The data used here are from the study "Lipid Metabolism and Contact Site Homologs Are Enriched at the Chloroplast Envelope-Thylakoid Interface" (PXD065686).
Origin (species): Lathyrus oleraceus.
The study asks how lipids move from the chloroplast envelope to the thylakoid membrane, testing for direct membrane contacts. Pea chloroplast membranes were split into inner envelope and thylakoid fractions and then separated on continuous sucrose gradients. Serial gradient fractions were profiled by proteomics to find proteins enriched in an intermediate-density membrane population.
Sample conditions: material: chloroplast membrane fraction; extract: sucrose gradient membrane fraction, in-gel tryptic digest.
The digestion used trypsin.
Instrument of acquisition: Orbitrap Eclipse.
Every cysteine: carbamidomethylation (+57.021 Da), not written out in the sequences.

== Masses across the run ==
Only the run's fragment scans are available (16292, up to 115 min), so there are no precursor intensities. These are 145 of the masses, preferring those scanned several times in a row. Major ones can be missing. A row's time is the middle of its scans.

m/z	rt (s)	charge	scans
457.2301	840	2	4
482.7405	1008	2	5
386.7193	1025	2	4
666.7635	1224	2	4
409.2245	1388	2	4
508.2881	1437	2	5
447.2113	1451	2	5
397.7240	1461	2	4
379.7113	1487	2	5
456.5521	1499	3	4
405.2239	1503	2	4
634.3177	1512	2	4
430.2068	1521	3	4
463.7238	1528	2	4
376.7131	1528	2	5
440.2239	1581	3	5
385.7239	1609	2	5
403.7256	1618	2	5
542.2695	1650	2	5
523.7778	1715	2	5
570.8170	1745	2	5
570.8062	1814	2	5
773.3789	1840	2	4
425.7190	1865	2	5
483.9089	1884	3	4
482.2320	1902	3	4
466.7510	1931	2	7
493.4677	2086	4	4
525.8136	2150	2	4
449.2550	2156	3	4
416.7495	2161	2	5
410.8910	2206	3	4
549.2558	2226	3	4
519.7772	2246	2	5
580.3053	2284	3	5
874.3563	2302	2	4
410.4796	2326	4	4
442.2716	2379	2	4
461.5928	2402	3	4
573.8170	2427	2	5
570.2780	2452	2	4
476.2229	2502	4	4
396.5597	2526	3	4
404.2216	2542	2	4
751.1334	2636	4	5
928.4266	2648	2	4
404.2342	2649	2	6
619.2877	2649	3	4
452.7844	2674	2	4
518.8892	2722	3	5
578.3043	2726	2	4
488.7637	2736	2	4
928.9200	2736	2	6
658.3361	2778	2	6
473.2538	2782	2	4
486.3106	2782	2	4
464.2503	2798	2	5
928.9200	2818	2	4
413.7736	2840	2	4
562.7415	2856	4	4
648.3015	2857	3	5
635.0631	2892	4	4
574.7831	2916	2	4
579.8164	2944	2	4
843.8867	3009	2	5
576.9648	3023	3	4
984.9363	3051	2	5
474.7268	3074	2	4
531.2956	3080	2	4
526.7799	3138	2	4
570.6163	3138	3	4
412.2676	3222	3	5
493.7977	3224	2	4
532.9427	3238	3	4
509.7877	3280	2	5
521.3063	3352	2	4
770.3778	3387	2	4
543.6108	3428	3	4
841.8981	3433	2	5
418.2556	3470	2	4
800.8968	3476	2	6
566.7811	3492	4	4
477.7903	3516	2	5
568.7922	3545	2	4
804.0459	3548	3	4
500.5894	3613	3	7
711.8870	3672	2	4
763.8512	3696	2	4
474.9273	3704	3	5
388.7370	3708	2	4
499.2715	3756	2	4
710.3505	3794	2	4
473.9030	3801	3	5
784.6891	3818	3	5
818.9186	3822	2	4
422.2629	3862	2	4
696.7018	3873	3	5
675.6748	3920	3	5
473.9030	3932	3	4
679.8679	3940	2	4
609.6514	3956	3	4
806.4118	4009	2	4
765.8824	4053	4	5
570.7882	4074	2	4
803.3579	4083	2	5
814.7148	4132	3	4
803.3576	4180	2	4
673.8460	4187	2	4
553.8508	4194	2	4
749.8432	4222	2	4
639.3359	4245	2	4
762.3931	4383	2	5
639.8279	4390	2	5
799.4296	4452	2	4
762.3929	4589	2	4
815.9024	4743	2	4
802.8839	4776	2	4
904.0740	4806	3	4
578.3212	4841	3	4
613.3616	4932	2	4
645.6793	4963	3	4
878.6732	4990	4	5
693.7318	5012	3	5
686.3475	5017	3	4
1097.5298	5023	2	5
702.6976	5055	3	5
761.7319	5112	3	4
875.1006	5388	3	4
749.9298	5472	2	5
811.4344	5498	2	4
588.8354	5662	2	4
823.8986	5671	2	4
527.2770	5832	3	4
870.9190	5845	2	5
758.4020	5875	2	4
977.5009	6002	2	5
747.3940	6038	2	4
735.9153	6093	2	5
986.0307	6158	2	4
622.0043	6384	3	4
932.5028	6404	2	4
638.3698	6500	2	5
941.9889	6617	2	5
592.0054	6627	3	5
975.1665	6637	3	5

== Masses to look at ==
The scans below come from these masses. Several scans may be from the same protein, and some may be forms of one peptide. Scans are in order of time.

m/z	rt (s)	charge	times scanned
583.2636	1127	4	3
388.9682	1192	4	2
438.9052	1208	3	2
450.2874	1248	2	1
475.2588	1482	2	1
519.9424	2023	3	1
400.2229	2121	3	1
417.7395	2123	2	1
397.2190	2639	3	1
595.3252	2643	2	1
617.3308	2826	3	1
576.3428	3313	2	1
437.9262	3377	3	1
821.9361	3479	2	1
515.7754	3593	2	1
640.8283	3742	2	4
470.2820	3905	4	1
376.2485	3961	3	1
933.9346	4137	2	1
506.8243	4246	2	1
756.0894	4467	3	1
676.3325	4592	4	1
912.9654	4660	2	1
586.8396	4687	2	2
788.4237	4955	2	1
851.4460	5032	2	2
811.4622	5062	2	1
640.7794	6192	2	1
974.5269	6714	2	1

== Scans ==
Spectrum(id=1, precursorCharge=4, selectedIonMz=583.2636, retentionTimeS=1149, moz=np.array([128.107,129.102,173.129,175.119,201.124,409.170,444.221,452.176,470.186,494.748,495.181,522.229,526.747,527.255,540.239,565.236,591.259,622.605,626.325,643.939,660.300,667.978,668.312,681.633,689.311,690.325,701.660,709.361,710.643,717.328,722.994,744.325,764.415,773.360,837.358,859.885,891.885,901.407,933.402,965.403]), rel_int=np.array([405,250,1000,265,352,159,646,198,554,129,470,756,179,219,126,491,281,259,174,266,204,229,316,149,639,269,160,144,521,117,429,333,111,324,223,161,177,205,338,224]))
Assignment: VTSIM[Oxidation]NDKDEESKMVM[Dioxidation]PGDR (0.50) or VTSIM[Oxidation]NDKDEESKM[Dioxidation]VMPGDR (0.30) or VTSIMNDKDEESKM[Dioxidation]VM[Oxidation]PGDR (0.05)
Positional isomers that this scan does not fully resolve.
Peak identities, assuming the first: 173.129 [a2]; 175.119 [y1]; 201.124 [b2]; 444.221 [y4]; 526.747 [y9 2+]; 643.939 [y16 3+]; 681.633 [y17 3+]; 710.643 [y18 3+]; 744.325 [y19 3+]; 837.358 [y7]; 891.885 [y15 2+]; 933.402 [y16-CH4SO 2+]; 965.403 [y16 2+]

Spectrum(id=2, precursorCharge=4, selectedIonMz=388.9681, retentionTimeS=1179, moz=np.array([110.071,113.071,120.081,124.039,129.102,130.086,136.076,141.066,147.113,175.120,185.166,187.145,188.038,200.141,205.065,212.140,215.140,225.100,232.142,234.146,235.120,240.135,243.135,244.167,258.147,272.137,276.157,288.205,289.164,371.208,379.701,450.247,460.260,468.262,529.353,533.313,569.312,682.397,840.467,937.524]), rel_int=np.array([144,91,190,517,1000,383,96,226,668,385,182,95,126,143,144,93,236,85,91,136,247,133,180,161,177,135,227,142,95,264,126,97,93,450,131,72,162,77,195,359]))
Assignment: GM[Oxidation]VLAKPGTITPHSK (0.99)
Peak identities: 110.071 [imm(H)]; 129.102 [y1-H2O]; 130.086 [y1-NH3]; 141.066 [b2-CH4SO]; 147.113 [y1]; 205.065 [b2]; 234.146 [y2]; 240.135 [b3-CH4SO]; 276.157 [y5-H2O 2+]; 371.208 [y3]; 450.247 [y4-H2O]; 460.260 [y9-H2O 2+]; 468.262 [y4]; 533.313 [y10 2+]; 569.312 [y5]; 682.397 [y6]; 840.467 [y8]; 937.524 [y9]

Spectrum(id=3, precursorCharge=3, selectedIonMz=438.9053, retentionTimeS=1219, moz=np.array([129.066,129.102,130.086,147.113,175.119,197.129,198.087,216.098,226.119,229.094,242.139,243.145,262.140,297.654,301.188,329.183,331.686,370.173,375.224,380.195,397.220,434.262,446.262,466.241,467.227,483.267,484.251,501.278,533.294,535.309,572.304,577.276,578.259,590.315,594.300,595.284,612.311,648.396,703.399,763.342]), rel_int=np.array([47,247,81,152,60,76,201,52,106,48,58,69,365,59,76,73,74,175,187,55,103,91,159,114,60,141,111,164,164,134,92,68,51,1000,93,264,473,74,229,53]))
Assignment: KNPGSQIGSAIDK (0.99)
Peak identities: 129.102 [y1-H2O]; 130.086 [y1-NH3]; 147.113 [y1]; 198.087 [internal SQ-H2O]; 216.098 [internal SQ]; 226.119 [b2-NH3]; 243.145 [b2]; 262.140 [y2]; 297.654 [b6-H2O 2+]; 329.183 [internal SQI]; 370.173 [internal PGSQ]; 375.224 [y3]; 380.195 [b4-NH3]; 397.220 [b4]; 446.262 [y4]; 466.241 [b5-H2O]; 467.227 [b5-NH3]; 484.251 [b5]; 533.294 [y5]; 572.304 [y6-H2O]; 590.315 [y6]; 594.300 [b6-H2O]; 595.284 [b6-NH3]; 612.311 [b6]; 703.399 [y7]

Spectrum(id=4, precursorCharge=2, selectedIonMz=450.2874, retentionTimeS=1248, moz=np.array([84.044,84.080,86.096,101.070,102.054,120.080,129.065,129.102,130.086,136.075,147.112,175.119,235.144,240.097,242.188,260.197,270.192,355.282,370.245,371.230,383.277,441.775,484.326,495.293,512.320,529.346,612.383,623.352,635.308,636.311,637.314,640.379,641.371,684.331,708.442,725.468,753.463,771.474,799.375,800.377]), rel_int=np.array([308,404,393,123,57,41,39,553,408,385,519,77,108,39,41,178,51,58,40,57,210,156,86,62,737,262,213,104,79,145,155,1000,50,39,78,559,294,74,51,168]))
Assignment: RLIEQLK (0.99)
Peak identities: 84.044 [imm(E-H2O)]; 84.080 [imm(K-NH3)]; 86.096 [imm(L/I)]; 101.070 [imm(Q)]; 102.054 [imm(E)]; 129.102 [y1-H2O]; 130.086 [y1-NH3]; 147.112 [y1]; 242.188 [y2-H2O]; 260.197 [y2]; 270.192 [b2]; 355.282 [a3]; 370.245 [y3-H2O]; 371.230 [y3-NH3]; 383.277 [b3]; 441.775 [precursor-NH3 2+]; 484.326 [a4]; 495.293 [b4-NH3]; 512.320 [b4]; 612.383 [a5]; 623.352 [b5-NH3]; 640.379 [b5]; 725.468 [a6]; 753.463 [b6]

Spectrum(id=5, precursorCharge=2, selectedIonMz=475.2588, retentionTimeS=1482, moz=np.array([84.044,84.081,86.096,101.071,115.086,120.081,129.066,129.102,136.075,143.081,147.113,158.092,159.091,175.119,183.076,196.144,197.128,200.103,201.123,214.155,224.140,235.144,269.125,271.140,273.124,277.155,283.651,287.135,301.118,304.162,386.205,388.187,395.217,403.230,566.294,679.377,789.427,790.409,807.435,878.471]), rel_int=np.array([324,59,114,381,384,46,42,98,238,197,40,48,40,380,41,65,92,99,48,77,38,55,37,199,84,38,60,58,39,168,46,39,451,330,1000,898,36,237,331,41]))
Assignment: AAQLYVER (0.99)
Peak identities: 84.044 [imm(E-H2O)]; 86.096 [imm(L/I)]; 101.071 [imm(Q)]; 115.086 [a2]; 136.075 [imm(Y)]; 143.081 [b2]; 158.092 [y1-NH3]; 175.119 [y1]; 200.103 [internal AQ]; 271.140 [b3]; 277.155 [internal LY]; 283.651 [y4 2+]; 287.135 [y2-NH3]; 304.162 [y2]; 386.205 [y3-NH3]; 395.217 [y6-H2O 2+]; 403.230 [y3]; 566.294 [y4]; 679.377 [y5]; 789.427 [y6-H2O]; 790.409 [y6-NH3]; 807.435 [y6]; 878.471 [y7]

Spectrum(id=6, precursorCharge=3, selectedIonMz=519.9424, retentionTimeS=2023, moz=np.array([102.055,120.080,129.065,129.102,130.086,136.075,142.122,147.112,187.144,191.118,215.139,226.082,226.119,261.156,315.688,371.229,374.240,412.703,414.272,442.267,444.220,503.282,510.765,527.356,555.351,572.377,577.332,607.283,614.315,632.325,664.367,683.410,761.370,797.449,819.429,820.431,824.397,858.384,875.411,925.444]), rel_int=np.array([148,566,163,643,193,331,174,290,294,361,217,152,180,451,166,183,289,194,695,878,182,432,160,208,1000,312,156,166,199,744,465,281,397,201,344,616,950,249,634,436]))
Assignment: KLEALQNEEELNK (0.99)
Peak identities: 102.055 [imm(E)]; 129.102 [y1-H2O]; 130.086 [y1-NH3]; 147.112 [y1]; 261.156 [y2]; 371.229 [b3]; 374.240 [y3]; 442.267 [b4]; 503.282 [y4]; 527.356 [a5]; 555.351 [b5]; 614.315 [y5-H2O]; 632.325 [y5]; 683.410 [b6]; 761.370 [y6]; 797.449 [b7]; 858.384 [y7-NH3]; 875.411 [y7]
Probable co-eluting peptide: LTCSYPGIK (2+, m/z 519.77): 215.139 [b2]; 414.272 [y4]; 577.332 [y5]; 664.367 [y6]; 824.397 [y7]; 925.444 [y8]

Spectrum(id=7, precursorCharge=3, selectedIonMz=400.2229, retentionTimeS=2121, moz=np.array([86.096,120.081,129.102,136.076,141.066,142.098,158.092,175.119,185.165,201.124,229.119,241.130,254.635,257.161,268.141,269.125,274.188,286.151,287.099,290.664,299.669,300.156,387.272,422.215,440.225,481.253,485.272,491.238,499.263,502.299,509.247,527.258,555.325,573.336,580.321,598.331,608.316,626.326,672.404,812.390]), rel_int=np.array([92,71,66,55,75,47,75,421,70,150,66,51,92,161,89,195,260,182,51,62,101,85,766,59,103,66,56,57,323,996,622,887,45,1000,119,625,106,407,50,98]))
Assignment: ERPGSVADLVR (0.99)
Peak identities: 86.096 [imm(L/I)]; 158.092 [y1-NH3]; 175.119 [y1]; 201.124 [internal DL-CO]; 229.119 [internal DL]; 257.161 [y2-NH3]; 268.141 [b2-H2O]; 269.125 [b2-NH3]; 274.188 [y2]; 286.151 [b2]; 300.156 [internal ADL]; 387.272 [y3]; 422.215 [b4-H2O]; 440.225 [b4]; 485.272 [y4-NH3]; 499.263 [a5]; 502.299 [y4]; 509.247 [b5-H2O]; 527.258 [b5]; 555.325 [y5-H2O]; 573.336 [y5]; 598.331 [a6]; 608.316 [b6-H2O]; 626.326 [b6]; 672.404 [y6]; 812.390 [b8]

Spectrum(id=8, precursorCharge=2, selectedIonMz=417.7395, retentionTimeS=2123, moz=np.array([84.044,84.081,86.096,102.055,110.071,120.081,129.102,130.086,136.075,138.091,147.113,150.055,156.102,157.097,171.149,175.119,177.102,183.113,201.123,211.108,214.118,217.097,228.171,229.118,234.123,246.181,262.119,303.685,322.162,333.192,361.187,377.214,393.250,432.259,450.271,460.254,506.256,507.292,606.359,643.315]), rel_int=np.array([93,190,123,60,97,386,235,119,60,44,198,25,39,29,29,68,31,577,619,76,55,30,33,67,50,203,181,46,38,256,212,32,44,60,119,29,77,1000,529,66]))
Assignment: EVVGGFVK (0.99)
Peak identities: 84.044 [imm(E-H2O)]; 84.081 [imm(K-NH3)]; 102.055 [a1]; 120.081 [imm(F)]; 129.102 [y1-H2O]; 130.086 [y1-NH3]; 147.113 [y1]; 157.097 [internal VG]; 201.123 [a2]; 211.108 [b2-H2O]; 214.118 [internal VGG]; 228.171 [y2-H2O]; 229.118 [b2]; 246.181 [y2]; 262.119 [internal GGF]; 303.685 [y6 2+]; 361.187 [internal VGGF]; 393.250 [y3]; 432.259 [y4-H2O]; 450.271 [y4]; 507.292 [y5]; 606.359 [y6]

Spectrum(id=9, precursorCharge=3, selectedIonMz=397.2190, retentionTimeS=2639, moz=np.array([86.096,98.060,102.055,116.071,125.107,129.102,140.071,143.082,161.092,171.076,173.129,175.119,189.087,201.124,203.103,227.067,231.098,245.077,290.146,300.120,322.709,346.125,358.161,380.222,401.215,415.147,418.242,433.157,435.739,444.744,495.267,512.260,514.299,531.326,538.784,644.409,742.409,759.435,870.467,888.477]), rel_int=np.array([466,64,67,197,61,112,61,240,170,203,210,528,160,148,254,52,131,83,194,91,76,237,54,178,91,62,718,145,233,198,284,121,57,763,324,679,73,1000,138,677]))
Assignment: LSTEDLIKDR (0.99)
Peak identities: 86.096 [imm(L/I)]; 102.055 [imm(E)]; 161.092 [internal ST-CO]; 171.076 [internal ST-H2O]; 173.129 [a2]; 175.119 [y1]; 189.087 [internal ST]; 201.124 [b2]; 203.103 [internal TE-CO]; 227.067 [internal ED-H2O]; 231.098 [internal TE]; 245.077 [internal ED]; 290.146 [y2]; 322.709 [y5 2+]; 346.125 [internal TED]; 358.161 [internal EDL]; 380.222 [y6 2+]; 401.215 [y3-NH3]; 418.242 [y3]; 433.157 [internal STED]; 435.739 [y7-H2O 2+]; 444.744 [y7 2+]; 495.267 [y8 2+]; 514.299 [y4-NH3]; 531.326 [y4]; 538.784 [y9 2+]; 644.409 [y5]; 742.409 [y6-NH3]; 759.435 [y6]; 870.467 [y7-H2O]; 888.477 [y7]

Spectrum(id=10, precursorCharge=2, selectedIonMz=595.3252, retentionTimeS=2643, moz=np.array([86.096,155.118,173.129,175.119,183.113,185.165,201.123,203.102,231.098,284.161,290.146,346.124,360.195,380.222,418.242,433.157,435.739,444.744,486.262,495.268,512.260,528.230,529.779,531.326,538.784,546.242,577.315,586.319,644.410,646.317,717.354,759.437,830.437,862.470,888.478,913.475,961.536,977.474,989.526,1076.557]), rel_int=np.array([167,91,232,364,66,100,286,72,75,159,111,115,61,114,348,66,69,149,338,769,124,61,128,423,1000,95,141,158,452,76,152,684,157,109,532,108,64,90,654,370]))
The same neutral mass as scan 9, at another charge and at about the same time. Recurring here: scan 9's y4, y5, y6, y6 2+, y7, y7 2+, y8 2+ and y9 2+.
Assignment: LSTEDLIKDR (0.99)
Peak identities: 86.096 [imm(L/I)]; 173.129 [a2]; 175.119 [y1]; 183.113 [b2-H2O]; 201.123 [b2]; 203.102 [internal TE-CO]; 231.098 [internal TE]; 284.161 [b3-H2O]; 290.146 [y2]; 346.124 [internal TED]; 380.222 [y6 2+]; 418.242 [y3]; 433.157 [internal STED]; 435.739 [y7-H2O 2+]; 444.744 [y7 2+]; 486.262 [y8-H2O 2+]; 495.268 [y8 2+]; 528.230 [b5-H2O]; 529.779 [y9-H2O 2+]; 531.326 [y4]; 538.784 [y9 2+]; 546.242 [b5]; 586.319 [precursor-H2O 2+]; 644.410 [y5]; 759.437 [y6]; 888.478 [y7]; 989.526 [y8]; 1076.557 [y9]

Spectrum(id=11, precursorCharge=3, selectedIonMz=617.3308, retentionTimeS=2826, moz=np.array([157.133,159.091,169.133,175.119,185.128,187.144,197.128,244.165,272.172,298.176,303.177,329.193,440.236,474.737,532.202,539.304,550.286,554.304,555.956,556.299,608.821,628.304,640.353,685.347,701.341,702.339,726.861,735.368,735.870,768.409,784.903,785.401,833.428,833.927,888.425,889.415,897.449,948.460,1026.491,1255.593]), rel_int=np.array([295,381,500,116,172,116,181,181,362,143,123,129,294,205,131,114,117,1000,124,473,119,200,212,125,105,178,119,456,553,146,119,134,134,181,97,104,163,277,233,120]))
Assignment: LAPVTLTQEEQTVHQR (0.99)
Peak identities: 157.133 [a2]; 175.119 [y1]; 185.128 [b2]; 298.176 [internal PVT]; 303.177 [y2]; 440.236 [y3]; 539.304 [y4]; 555.956 [y14 3+]; 628.304 [y10 2+]; 640.353 [y5]; 726.861 [y12-NH3 2+]; 735.368 [y12 2+]; 735.870 [y12 2+ 13C]; 768.409 [y6]; 784.903 [y13 2+]; 785.401 [y13 2+ 13C]; 833.428 [y14 2+]; 833.927 [y14 2+ 13C]; 897.449 [y7]; 1026.491 [y8]; 1255.593 [y10]

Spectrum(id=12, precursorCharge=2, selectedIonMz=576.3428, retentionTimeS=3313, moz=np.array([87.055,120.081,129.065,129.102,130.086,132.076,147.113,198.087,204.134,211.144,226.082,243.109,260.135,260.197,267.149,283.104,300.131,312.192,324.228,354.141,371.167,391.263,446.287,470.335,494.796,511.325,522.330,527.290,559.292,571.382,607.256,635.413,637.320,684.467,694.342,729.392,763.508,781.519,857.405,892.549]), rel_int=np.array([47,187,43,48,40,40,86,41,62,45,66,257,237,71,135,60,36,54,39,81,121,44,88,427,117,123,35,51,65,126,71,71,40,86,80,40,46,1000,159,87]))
Assignment: AGNQPLTPLLK (0.99)
Peak identities: 87.055 [imm(N)]; 129.065 [b2]; 129.102 [y1-H2O]; 130.086 [y1-NH3]; 147.113 [y1]; 211.144 [internal PL]; 226.082 [b3-NH3]; 243.109 [b3]; 260.197 [y2]; 300.131 [internal GNQ]; 312.192 [internal PLT]; 324.228 [internal PLL]; 354.141 [b4-NH3]; 371.167 [b4]; 391.263 [y7 2+]; 446.287 [y8-H2O 2+]; 470.335 [y4]; 522.330 [internal PLTPL]; 571.382 [y5]; 635.413 [internal PLTPLL]; 684.467 [y6]; 763.508 [y7-H2O]; 781.519 [y7]; 892.549 [y8-NH3]

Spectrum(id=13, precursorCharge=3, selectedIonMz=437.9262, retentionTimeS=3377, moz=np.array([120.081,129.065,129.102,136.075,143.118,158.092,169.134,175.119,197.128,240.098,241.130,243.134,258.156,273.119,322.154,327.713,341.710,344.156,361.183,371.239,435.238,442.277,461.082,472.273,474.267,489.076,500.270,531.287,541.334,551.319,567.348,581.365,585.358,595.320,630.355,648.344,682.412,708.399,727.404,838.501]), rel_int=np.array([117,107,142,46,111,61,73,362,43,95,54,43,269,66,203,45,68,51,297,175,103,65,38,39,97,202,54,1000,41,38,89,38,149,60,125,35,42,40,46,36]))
Assignment: LKLETPVGIADR (0.98)
Peak identities: 158.092 [y1-NH3]; 169.134 [b3-H2O 2+]; 175.119 [y1]; 197.128 [internal PV]; 243.134 [internal LE]; 273.119 [y2-NH3]; 341.710 [b6 2+]; 344.156 [y3-NH3]; 361.183 [y3]; 472.273 [internal KLET]; 474.267 [y4]; 531.287 [y5]; 567.348 [b5-H2O]; 585.358 [b5]; 630.355 [y6]; 682.412 [b6]; 727.404 [y7]; 838.501 [b8]

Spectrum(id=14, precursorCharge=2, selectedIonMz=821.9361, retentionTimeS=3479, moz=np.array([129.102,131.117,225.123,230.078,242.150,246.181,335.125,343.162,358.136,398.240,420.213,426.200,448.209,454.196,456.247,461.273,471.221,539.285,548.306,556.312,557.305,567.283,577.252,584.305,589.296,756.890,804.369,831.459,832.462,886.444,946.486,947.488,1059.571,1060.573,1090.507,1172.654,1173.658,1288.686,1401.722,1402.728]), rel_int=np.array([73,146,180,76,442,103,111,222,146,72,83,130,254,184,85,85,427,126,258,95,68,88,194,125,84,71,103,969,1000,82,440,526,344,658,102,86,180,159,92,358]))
Assignment: IQNDIIDPSVSSVQK (0.98)
Peak identities: 129.102 [y1-H2O]; 225.123 [b2-NH3]; 230.078 [internal ND]; 242.150 [b2]; 343.162 [internal NDI]; 358.136 [internal QND]; 454.196 [b4-NH3]; 456.247 [internal NDII]; 461.273 [y4]; 471.221 [b4]; 548.306 [y5]; 556.312 [a5]; 567.283 [b5-NH3]; 584.305 [b5]; 756.890 [y14-NH3 2+]; 831.459 [y8]; 832.462 [y8 13C]; 946.486 [y9]; 947.488 [y9 13C]; 1059.571 [y10]; 1172.654 [y11]; 1401.722 [y13]

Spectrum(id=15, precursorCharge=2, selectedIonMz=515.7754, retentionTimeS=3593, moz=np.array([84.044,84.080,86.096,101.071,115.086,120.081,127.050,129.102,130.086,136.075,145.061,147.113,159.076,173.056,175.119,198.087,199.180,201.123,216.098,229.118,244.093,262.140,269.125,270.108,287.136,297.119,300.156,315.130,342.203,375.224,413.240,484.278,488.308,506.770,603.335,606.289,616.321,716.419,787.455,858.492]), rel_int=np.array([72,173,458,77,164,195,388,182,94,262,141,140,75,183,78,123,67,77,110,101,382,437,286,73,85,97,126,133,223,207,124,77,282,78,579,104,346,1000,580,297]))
Assignment: GDAALDLIDK (0.99)
Peak identities: 84.080 [imm(K-NH3)]; 86.096 [imm(L/I)]; 129.102 [y1-H2O]; 130.086 [y1-NH3]; 145.061 [a2]; 147.113 [y1]; 173.056 [b2]; 201.123 [internal LD-CO]; 216.098 [a3]; 229.118 [internal LD]; 244.093 [b3]; 262.140 [y2]; 287.136 [a4]; 297.119 [b4-H2O]; 300.156 [internal ALD]; 315.130 [b4]; 342.203 [internal LDL]; 375.224 [y3]; 413.240 [internal ALDL]; 488.308 [y4]; 506.770 [precursor-H2O 2+]; 603.335 [y5]; 716.419 [y6]; 787.455 [y7]; 858.492 [y8]

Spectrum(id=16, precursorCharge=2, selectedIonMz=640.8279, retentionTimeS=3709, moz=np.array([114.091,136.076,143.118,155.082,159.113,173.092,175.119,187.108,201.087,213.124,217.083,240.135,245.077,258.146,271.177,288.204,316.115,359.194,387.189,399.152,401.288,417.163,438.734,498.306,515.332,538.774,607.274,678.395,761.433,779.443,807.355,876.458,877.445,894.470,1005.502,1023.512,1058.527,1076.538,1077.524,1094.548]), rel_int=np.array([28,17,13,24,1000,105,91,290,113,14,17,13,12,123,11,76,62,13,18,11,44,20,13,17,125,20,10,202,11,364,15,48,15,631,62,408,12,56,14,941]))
Assignment: SVAEDTYNILR (0.99)
Peak identities: 136.076 [imm(Y)]; 159.113 [a2]; 173.092 [internal AE-CO]; 175.119 [y1]; 187.108 [b2]; 201.087 [internal AE]; 217.083 [internal DT]; 240.135 [b3-H2O]; 245.077 [internal ED]; 258.146 [b3]; 271.177 [y2-NH3]; 288.204 [y2]; 316.115 [internal AED]; 359.194 [a4]; 387.189 [b4]; 401.288 [y3]; 417.163 [internal AEDT]; 438.734 [y7-H2O 2+]; 498.306 [y4-NH3]; 515.332 [y4]; 538.774 [y9-H2O 2+]; 678.395 [y5]; 761.433 [y6-H2O]; 779.443 [y6]; 876.458 [y7-H2O]; 877.445 [y7-NH3]; 894.470 [y7]; 1005.502 [y8-H2O]; 1023.512 [y8]; 1076.538 [y9-H2O]; 1077.524 [y9-NH3]; 1094.548 [y9]

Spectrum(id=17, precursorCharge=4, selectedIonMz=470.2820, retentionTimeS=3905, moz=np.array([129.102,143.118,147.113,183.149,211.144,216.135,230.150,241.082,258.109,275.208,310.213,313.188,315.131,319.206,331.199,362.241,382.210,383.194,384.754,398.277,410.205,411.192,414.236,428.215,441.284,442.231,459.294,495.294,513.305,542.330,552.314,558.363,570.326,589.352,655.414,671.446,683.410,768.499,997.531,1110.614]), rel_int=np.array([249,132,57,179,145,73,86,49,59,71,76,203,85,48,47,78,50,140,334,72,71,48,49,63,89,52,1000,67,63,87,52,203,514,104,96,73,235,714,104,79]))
Assignment: KLGVDGIQEGIPLVPSKK (0.99)
Peak identities: 129.102 [y1-H2O]; 147.113 [y1]; 183.149 [internal IP-CO]; 211.144 [internal IP]; 216.135 [internal SK]; 230.150 [y4 2+]; 258.109 [internal QE]; 275.208 [y2]; 310.213 [internal PLV]; 313.188 [internal PSK]; 315.131 [internal QEG]; 362.241 [y3]; 384.754 [y7 2+]; 398.277 [b4]; 428.215 [internal GIQE]; 441.284 [y4-H2O]; 459.294 [y4]; 495.294 [b5-H2O]; 513.305 [b5]; 542.330 [a6]; 552.314 [b6-H2O]; 558.363 [y5]; 570.326 [b6]; 589.352 [y11-H2O 2+]; 655.414 [a7]; 671.446 [y6]; 683.410 [b7]; 768.499 [y7]; 997.531 [b10]; 1110.614 [b11]

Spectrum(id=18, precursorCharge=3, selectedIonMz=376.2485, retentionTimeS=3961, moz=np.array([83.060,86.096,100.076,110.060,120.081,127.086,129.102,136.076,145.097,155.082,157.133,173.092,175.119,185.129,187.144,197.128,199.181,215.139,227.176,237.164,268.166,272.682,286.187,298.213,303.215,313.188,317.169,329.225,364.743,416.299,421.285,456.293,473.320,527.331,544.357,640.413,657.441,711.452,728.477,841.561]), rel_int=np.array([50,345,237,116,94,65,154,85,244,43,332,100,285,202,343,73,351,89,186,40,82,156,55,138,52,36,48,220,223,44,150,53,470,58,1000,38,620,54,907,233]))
Assignment: ATLLALAGLKR (0.99)
Peak identities: 86.096 [imm(L/I)]; 145.097 [a2]; 155.082 [b2-H2O]; 157.133 [internal LA-CO]; 173.092 [b2]; 175.119 [y1]; 185.129 [internal LA]; 187.144 [internal TL-CO]; 197.128 [internal TL-H2O]; 199.181 [internal LL-CO]; 215.139 [internal TL]; 227.176 [internal LL]; 237.164 [y4 2+]; 268.166 [b3-H2O]; 272.682 [y5 2+]; 286.187 [y2-NH3]; 298.213 [internal LLA]; 303.215 [y2]; 313.188 [internal ALAG]; 329.225 [y6 2+]; 364.743 [y7 2+]; 416.299 [y3]; 421.285 [y8 2+]; 456.293 [y4-NH3]; 473.320 [y4]; 527.331 [y5-NH3]; 544.357 [y5]; 640.413 [y6-NH3]; 657.441 [y6]; 728.477 [y7]; 841.561 [y8]

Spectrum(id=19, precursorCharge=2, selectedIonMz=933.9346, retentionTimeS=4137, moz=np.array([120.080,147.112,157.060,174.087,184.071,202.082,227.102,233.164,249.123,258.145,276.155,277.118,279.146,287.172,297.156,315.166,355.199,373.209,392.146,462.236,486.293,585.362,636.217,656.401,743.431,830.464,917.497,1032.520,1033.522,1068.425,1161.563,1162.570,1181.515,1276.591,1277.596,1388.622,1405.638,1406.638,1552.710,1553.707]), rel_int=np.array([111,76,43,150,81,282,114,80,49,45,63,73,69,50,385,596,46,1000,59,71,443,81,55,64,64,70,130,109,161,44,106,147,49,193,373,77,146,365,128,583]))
Assignment: NSIFEDEDSSSAVLPEK (0.99)
Peak identities: 120.080 [imm(F)]; 147.112 [y1]; 174.087 [a2]; 184.071 [b2-H2O]; 202.082 [b2]; 227.102 [internal PE]; 249.123 [internal FE-CO]; 258.145 [y2-H2O]; 276.155 [y2]; 277.118 [internal FE]; 287.172 [a3]; 297.156 [b3-H2O]; 315.166 [b3]; 355.199 [y3-H2O]; 373.209 [y3]; 392.146 [internal FED]; 462.236 [b4]; 486.293 [y4]; 585.362 [y5]; 656.401 [y6]; 743.431 [y7]; 830.464 [y8]; 917.497 [y9]; 1032.520 [y10]; 1161.563 [y11]; 1162.570 [y11 13C]; 1276.591 [y12]; 1388.622 [y13-NH3]; 1405.638 [y13]; 1552.710 [y14]

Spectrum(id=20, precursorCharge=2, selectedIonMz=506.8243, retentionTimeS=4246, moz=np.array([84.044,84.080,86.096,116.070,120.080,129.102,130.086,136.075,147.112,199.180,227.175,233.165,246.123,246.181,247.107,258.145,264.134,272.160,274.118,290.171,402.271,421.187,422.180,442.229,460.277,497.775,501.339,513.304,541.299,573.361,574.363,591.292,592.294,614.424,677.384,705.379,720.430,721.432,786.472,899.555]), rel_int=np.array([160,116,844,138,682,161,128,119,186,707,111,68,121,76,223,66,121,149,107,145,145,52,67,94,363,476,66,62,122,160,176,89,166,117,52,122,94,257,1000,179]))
Assignment: IIGDLVGVVK (0.99)
Peak identities: 84.080 [imm(K-NH3)]; 86.096 [imm(L/I)]; 129.102 [y1-H2O]; 130.086 [y1-NH3]; 147.112 [y1]; 199.180 [a2]; 227.175 [b2]; 246.181 [y2]; 402.271 [y4]; 501.339 [y5]; 614.424 [y6]; 786.472 [y8]; 899.555 [y9]

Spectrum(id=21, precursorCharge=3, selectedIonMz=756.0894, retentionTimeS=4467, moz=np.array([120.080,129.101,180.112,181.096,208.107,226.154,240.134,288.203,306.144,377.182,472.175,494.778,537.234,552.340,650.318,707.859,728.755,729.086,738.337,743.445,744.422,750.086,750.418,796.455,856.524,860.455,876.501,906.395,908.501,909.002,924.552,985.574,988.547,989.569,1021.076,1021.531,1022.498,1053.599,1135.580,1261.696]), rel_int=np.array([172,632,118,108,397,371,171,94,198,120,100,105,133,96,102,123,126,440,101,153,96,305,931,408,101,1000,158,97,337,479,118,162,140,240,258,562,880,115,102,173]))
Assignment: QPPKPVILEFEKPLINM[Oxidation]EK (0.90)
Peak identities: 120.080 [imm(F)]; 129.101 [y1-H2O]; 208.107 [b2-H2O]; 226.154 [internal PK]; 306.144 [b3-NH3]; 494.778 [y8 2+]; 537.234 [y4]; 552.340 [internal PVILE]; 650.318 [y5]; 743.445 [b7-NH3]; 750.086 [precursor-H2O 3+]; 750.418 [precursor-NH3 3+]; 796.455 [y7-CH4SO]; 856.524 [b8-NH3]; 860.455 [y7]; 876.501 [y15-CH4SO 2+]; 908.501 [y15 2+]; 909.002 [y15 2+ 13C]; 924.552 [y8-CH4SO]; 985.574 [b9-NH3]; 988.547 [y8]; 1021.076 [y17 2+]; 1053.599 [y9-CH4SO]

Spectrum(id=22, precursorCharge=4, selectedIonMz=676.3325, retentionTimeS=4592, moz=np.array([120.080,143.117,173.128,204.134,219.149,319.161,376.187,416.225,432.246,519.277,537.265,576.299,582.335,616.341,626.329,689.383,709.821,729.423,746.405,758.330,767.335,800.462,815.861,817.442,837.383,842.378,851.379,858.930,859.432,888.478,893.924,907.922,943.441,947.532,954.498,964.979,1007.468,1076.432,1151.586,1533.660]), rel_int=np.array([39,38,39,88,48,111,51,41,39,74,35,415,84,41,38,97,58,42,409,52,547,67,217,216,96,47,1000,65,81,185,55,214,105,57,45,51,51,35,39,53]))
Assignment: FVELHGDREGYDDPAIAAGLGSIDGK (0.99)
Peak identities: 120.080 [imm(F)]; 204.134 [y2]; 219.149 [a2]; 319.161 [y3]; 376.187 [b3]; 432.246 [y4]; 519.277 [y5]; 576.299 [y6]; 626.329 [b5]; 689.383 [y7]; 709.821 [b12 2+]; 746.405 [y8]; 758.330 [b13-H2O 2+]; 767.335 [b13 2+]; 815.861 [b14 2+]; 817.442 [y9]; 842.378 [b15-H2O 2+]; 851.379 [b15 2+]; 888.478 [y10]; 907.922 [b16 2+]; 943.441 [b17 2+]; 1007.468 [b19 2+]; 1533.660 [b13]

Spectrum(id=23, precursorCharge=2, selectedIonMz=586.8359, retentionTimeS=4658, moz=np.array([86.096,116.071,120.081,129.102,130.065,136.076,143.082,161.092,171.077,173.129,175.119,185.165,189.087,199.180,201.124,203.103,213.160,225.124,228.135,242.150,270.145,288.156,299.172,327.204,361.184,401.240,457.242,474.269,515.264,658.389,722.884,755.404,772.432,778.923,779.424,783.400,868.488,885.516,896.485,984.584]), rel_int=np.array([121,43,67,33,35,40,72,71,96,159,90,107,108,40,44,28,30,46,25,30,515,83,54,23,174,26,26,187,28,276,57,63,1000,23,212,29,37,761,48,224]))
Assignment: STVINALLGER (0.99)
Peak identities: 86.096 [imm(L/I)]; 161.092 [a2]; 171.077 [b2-H2O]; 173.129 [internal TV-CO]; 175.119 [y1]; 185.165 [internal VI-CO]; 189.087 [b2]; 201.124 [internal TV]; 213.160 [internal VI]; 228.135 [internal IN]; 270.145 [b3-H2O]; 288.156 [b3]; 299.172 [internal INA]; 327.204 [internal VIN]; 361.184 [y3]; 401.240 [b4]; 457.242 [y4-NH3]; 474.269 [y4]; 658.389 [y6]; 755.404 [y7-NH3]; 772.432 [y7]; 868.488 [y8-NH3]; 885.516 [y8]; 984.584 [y9]

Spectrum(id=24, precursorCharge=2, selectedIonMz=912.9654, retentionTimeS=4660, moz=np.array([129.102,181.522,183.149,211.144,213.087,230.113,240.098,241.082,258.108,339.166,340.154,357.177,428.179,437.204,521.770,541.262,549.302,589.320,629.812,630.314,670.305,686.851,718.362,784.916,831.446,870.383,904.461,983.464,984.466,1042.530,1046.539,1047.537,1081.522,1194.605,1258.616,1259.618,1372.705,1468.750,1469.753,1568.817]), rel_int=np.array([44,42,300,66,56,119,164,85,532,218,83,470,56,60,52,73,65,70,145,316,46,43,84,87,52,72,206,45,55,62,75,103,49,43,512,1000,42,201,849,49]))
Assignment: QEVPIPDSQIEAEIEK (0.90)
Peak identities: 129.102 [y1-H2O]; 183.149 [internal PI-CO]; 211.144 [internal PI]; 213.087 [internal PD]; 230.113 [a2]; 240.098 [b2-H2O]; 241.082 [b2-NH3]; 258.108 [b2]; 339.166 [b3-H2O]; 340.154 [b3-NH3]; 357.177 [b3]; 428.179 [internal PDSQ]; 437.204 [b4-NH3]; 541.262 [internal PDSQI]; 549.302 [b5-H2O]; 589.320 [y5]; 629.812 [y11 2+]; 670.305 [internal PDSQIE]; 718.362 [y6]; 831.446 [y7]; 1046.539 [y9]; 1258.616 [y11]; 1468.750 [y13]

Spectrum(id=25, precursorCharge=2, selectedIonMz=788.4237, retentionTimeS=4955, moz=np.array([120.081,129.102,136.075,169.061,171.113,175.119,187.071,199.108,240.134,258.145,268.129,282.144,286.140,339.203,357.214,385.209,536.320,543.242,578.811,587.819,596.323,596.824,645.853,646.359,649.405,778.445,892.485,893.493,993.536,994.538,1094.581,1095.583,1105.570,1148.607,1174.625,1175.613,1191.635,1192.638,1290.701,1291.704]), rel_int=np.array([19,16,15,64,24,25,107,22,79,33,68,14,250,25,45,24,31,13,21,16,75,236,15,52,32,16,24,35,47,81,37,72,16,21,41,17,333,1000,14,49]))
Assignment: EGVVPTTNEITFLR (0.99)
Peak identities: 120.081 [imm(F)]; 169.061 [b2-H2O]; 171.113 [internal PT-CO]; 175.119 [y1]; 187.071 [b2]; 199.108 [internal PT]; 258.145 [a3]; 268.129 [b3-H2O]; 286.140 [b3]; 357.214 [a4]; 385.209 [b4]; 536.320 [y4]; 543.242 [internal PTTNE]; 596.323 [y10 2+]; 645.853 [y11 2+]; 649.405 [y5]; 778.445 [y6]; 892.485 [y7]; 993.536 [y8]; 1094.581 [y9]; 1191.635 [y10]; 1290.701 [y11]

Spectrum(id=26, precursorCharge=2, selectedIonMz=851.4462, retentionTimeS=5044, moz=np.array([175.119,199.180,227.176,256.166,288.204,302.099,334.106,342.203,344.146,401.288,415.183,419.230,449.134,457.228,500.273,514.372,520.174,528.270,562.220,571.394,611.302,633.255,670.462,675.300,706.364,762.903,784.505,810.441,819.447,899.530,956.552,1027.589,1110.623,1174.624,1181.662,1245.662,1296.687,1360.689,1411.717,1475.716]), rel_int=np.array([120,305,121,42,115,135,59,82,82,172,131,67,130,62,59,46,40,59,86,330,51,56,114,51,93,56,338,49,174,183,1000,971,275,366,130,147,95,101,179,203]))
Assignment: ILDDAM[Oxidation]AGDNVGLLLR (0.99)
Peak identities: 175.119 [y1]; 199.180 [a2]; 227.176 [b2]; 288.204 [y2]; 302.099 [internal DDA]; 334.106 [internal DAM[Oxidation]]; 342.203 [b3]; 344.146 [internal LDD]; 401.288 [y3]; 415.183 [internal LDDA]; 449.134 [internal DDAM[Oxidation]]; 457.228 [b4]; 500.273 [a5]; 514.372 [y4]; 528.270 [b5]; 571.394 [y5]; 611.302 [b6-CH4SO]; 670.462 [y6]; 675.300 [b6]; 784.505 [y7]; 819.447 [precursor-CH4SO 2+]; 899.530 [y8]; 956.552 [y9]; 1027.589 [y10]; 1110.623 [y11-CH4SO]; 1174.624 [y11]; 1181.662 [y12-CH4SO]; 1245.662 [y12]; 1296.687 [y13-CH4SO]; 1360.689 [y13]; 1411.717 [y14-CH4SO]; 1475.716 [y14]

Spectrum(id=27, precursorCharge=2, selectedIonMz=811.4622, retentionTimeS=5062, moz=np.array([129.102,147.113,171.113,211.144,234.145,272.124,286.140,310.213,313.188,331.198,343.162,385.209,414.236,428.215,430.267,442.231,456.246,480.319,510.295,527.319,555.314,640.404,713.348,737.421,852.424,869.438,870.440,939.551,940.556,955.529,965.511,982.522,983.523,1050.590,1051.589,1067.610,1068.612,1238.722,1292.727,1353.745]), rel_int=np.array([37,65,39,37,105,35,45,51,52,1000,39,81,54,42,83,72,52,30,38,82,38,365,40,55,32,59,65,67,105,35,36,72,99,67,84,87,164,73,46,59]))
Assignment: LGVDGIQEGIPLVPSK (0.99)
Peak identities: 129.102 [y1-H2O]; 147.113 [y1]; 171.113 [b2]; 211.144 [internal IP]; 234.145 [y2]; 272.124 [internal GVD]; 286.140 [internal DGI]; 310.213 [internal PLV]; 313.188 [y3-H2O]; 331.198 [y3]; 385.209 [b4]; 414.236 [a5]; 428.215 [internal GIQE]; 430.267 [y4]; 442.231 [b5]; 527.319 [a6]; 555.314 [b6]; 640.404 [y6]; 869.438 [b9]; 870.440 [b9 13C]; 939.551 [y9]; 982.522 [b10]; 1050.590 [y10-NH3]; 1051.589 [y10-NH3 13C]; 1067.610 [y10]

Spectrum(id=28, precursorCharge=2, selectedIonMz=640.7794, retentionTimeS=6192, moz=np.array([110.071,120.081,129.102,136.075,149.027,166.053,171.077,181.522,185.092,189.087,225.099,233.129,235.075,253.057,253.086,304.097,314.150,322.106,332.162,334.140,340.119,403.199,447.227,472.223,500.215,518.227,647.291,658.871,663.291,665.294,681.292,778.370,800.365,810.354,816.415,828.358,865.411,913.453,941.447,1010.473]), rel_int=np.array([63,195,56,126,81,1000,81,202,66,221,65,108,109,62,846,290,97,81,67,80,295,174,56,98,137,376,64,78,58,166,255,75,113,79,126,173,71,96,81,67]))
Assignment: YPSFADFLSSM[Oxidation] (0.99)
Peak identities: 120.081 [imm(F)]; 136.075 [imm(Y)]; 166.053 [y1]; 185.092 [internal PS]; 189.087 [y2-CH4SO]; 233.129 [a2]; 235.075 [y2-H2O]; 253.086 [y2]; 314.150 [internal PSF-H2O]; 322.106 [y3-H2O]; 332.162 [internal PSF]; 334.140 [internal FAD]; 340.119 [y3]; 403.199 [internal PSFA]; 447.227 [internal ADFL]; 518.227 [internal PSFAD]; 665.294 [internal PSFADF]; 681.292 [b6]; 800.365 [a7]; 810.354 [b7-H2O]; 828.358 [b7]; 913.453 [a8]; 941.447 [b8]; 1010.473 [b9-H2O]

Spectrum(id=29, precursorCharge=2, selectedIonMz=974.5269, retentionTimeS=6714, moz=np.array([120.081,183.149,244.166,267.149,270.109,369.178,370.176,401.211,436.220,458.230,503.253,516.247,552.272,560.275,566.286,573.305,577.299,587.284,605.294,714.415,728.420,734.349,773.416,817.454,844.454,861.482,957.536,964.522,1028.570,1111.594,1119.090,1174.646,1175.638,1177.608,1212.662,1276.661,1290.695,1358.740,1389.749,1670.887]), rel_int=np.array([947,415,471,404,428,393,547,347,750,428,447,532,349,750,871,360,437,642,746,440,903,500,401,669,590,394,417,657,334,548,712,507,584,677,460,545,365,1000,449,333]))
Assignment: TTLTAALTM[Oxidation]ALASLGNSAPK (0.90)
Peak identities: 244.166 [y2]; 573.305 [y6]; 773.416 [y8]; 844.454 [y9]; 957.536 [y10]; 1028.570 [y11]; 1175.638 [b12]; 1212.662 [y13-CH4SO]; 1276.661 [y13]; 1389.749 [y14]
Probable co-eluting peptide: EAPVGFTPPELDPNTPSPIFGGSTGGLLR (3+, m/z 975.17): 817.454 [y9]; 964.522 [y10]; 1358.740 [y14]; 1670.887 [y17]

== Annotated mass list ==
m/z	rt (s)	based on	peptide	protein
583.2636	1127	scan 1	VTSIM[Oxidation]NDKDEESKMVM[Dioxidation]PGDR (site uncertain)	tufA
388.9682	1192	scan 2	GM[Oxidation]VLAKPGTITPHSK	tufA
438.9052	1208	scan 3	KNPGSQIGSAIDK	ACCA
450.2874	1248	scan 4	RLIEQLK	ACCA
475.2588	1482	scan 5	AAQLYVER	PURA
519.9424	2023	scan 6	KLEALQNEEELNK	Sister chromatid cohesion protein 1 (A0A9D4WI47)
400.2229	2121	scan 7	ERPGSVADLVR	Sister chromatid cohesion protein 1 (A0A9D4WI47)
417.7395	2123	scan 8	EVVGGFVK	G domain-containing protein (A0A9D5A791)
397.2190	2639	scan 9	LSTEDLIKDR	ACCA
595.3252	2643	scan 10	LSTEDLIKDR	ACCA
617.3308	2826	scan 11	LAPVTLTQEEQTVHQR	Sister chromatid cohesion protein 1 (A0A9D4WI47)
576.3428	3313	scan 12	AGNQPLTPLLK	ACCA
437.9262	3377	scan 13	LKLETPVGIADR	G domain-containing protein (A0A9D5A791)
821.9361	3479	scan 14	IQNDIIDPSVSSVQK	G domain-containing protein (A0A9D5A791)
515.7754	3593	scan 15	GDAALDLIDK	G domain-containing protein (A0A9D5A791)
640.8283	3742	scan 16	SVAEDTYNILR	Outer envelope pore protein 16 (A0A9D4X498)
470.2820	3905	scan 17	KLGVDGIQEGIPLVPSKK	ACCA
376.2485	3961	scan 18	ATLLALAGLKR	HEMC
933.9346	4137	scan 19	NSIFEDEDSSSAVLPEK	ACCA
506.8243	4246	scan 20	IIGDLVGVVK	PURA
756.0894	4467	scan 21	QPPKPVILEFEKPLINM[Oxidation]EK	ACCA
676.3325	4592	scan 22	FVELHGDREGYDDPAIAAGLGSIDGK	ACCA
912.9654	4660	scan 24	QEVPIPDSQIEAEIEK	ACCA
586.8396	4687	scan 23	STVINALLGER	G domain-containing protein (A0A9D5A791)
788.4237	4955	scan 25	EGVVPTTNEITFLR	G domain-containing protein (A0A9D5A791)
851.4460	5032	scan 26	ILDDAM[Oxidation]AGDNVGLLLR	tufA
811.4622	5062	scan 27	LGVDGIQEGIPLVPSK	ACCA
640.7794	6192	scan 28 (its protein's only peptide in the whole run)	YPSFADFLSSM[Oxidation]	NAD(P)-binding domain-containing protein (A0A9D4VLP0) (rests on one peptide)
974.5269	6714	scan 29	TTLTAALTM[Oxidation]ALASLGNSAPK	a variant or close relative of tufA

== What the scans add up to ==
- Scans 1, 2, 26 and 29: 4 peptides of Elongation factor Tu, chloroplastic (tufA, O24310) or of its close relatives.
- Scans 3, 4, 9, 10, 12, 17, 19, 21, 22, 24 and 27: 10 peptides of Acetyl-coenzyme A carboxylase carboxyl transferase subunit alpha, chloroplastic (ACCA, Q41008). These scans cover residues 86-104, 170-195, 384-393, 399-416, 431-446, 462-474, 532-548, 620-630 and 800-806 of its 875 residues.
- Scans 5 and 20: 2 peptides of Adenylosuccinate synthetase, chloroplastic (PURA, A0A9D5AYP6). These scans cover residues 319-328 and 455-462 of its 486 residues.
- Scans 6, 7 and 11: 3 peptides of Sister chromatid cohesion protein 1 (KIW84_050274, A0A9D4WI47). These scans cover residues 108-118, 162-177 and 252-264 of its 325 residues.
- Scans 8, 13, 14, 15, 23 and 25: 6 peptides of G domain-containing protein (KIW84_061688, A0A9D5A791). These scans cover residues 113-122, 332-339, 399-409, 413-426, 614-625 and 718-732 of its 940 residues.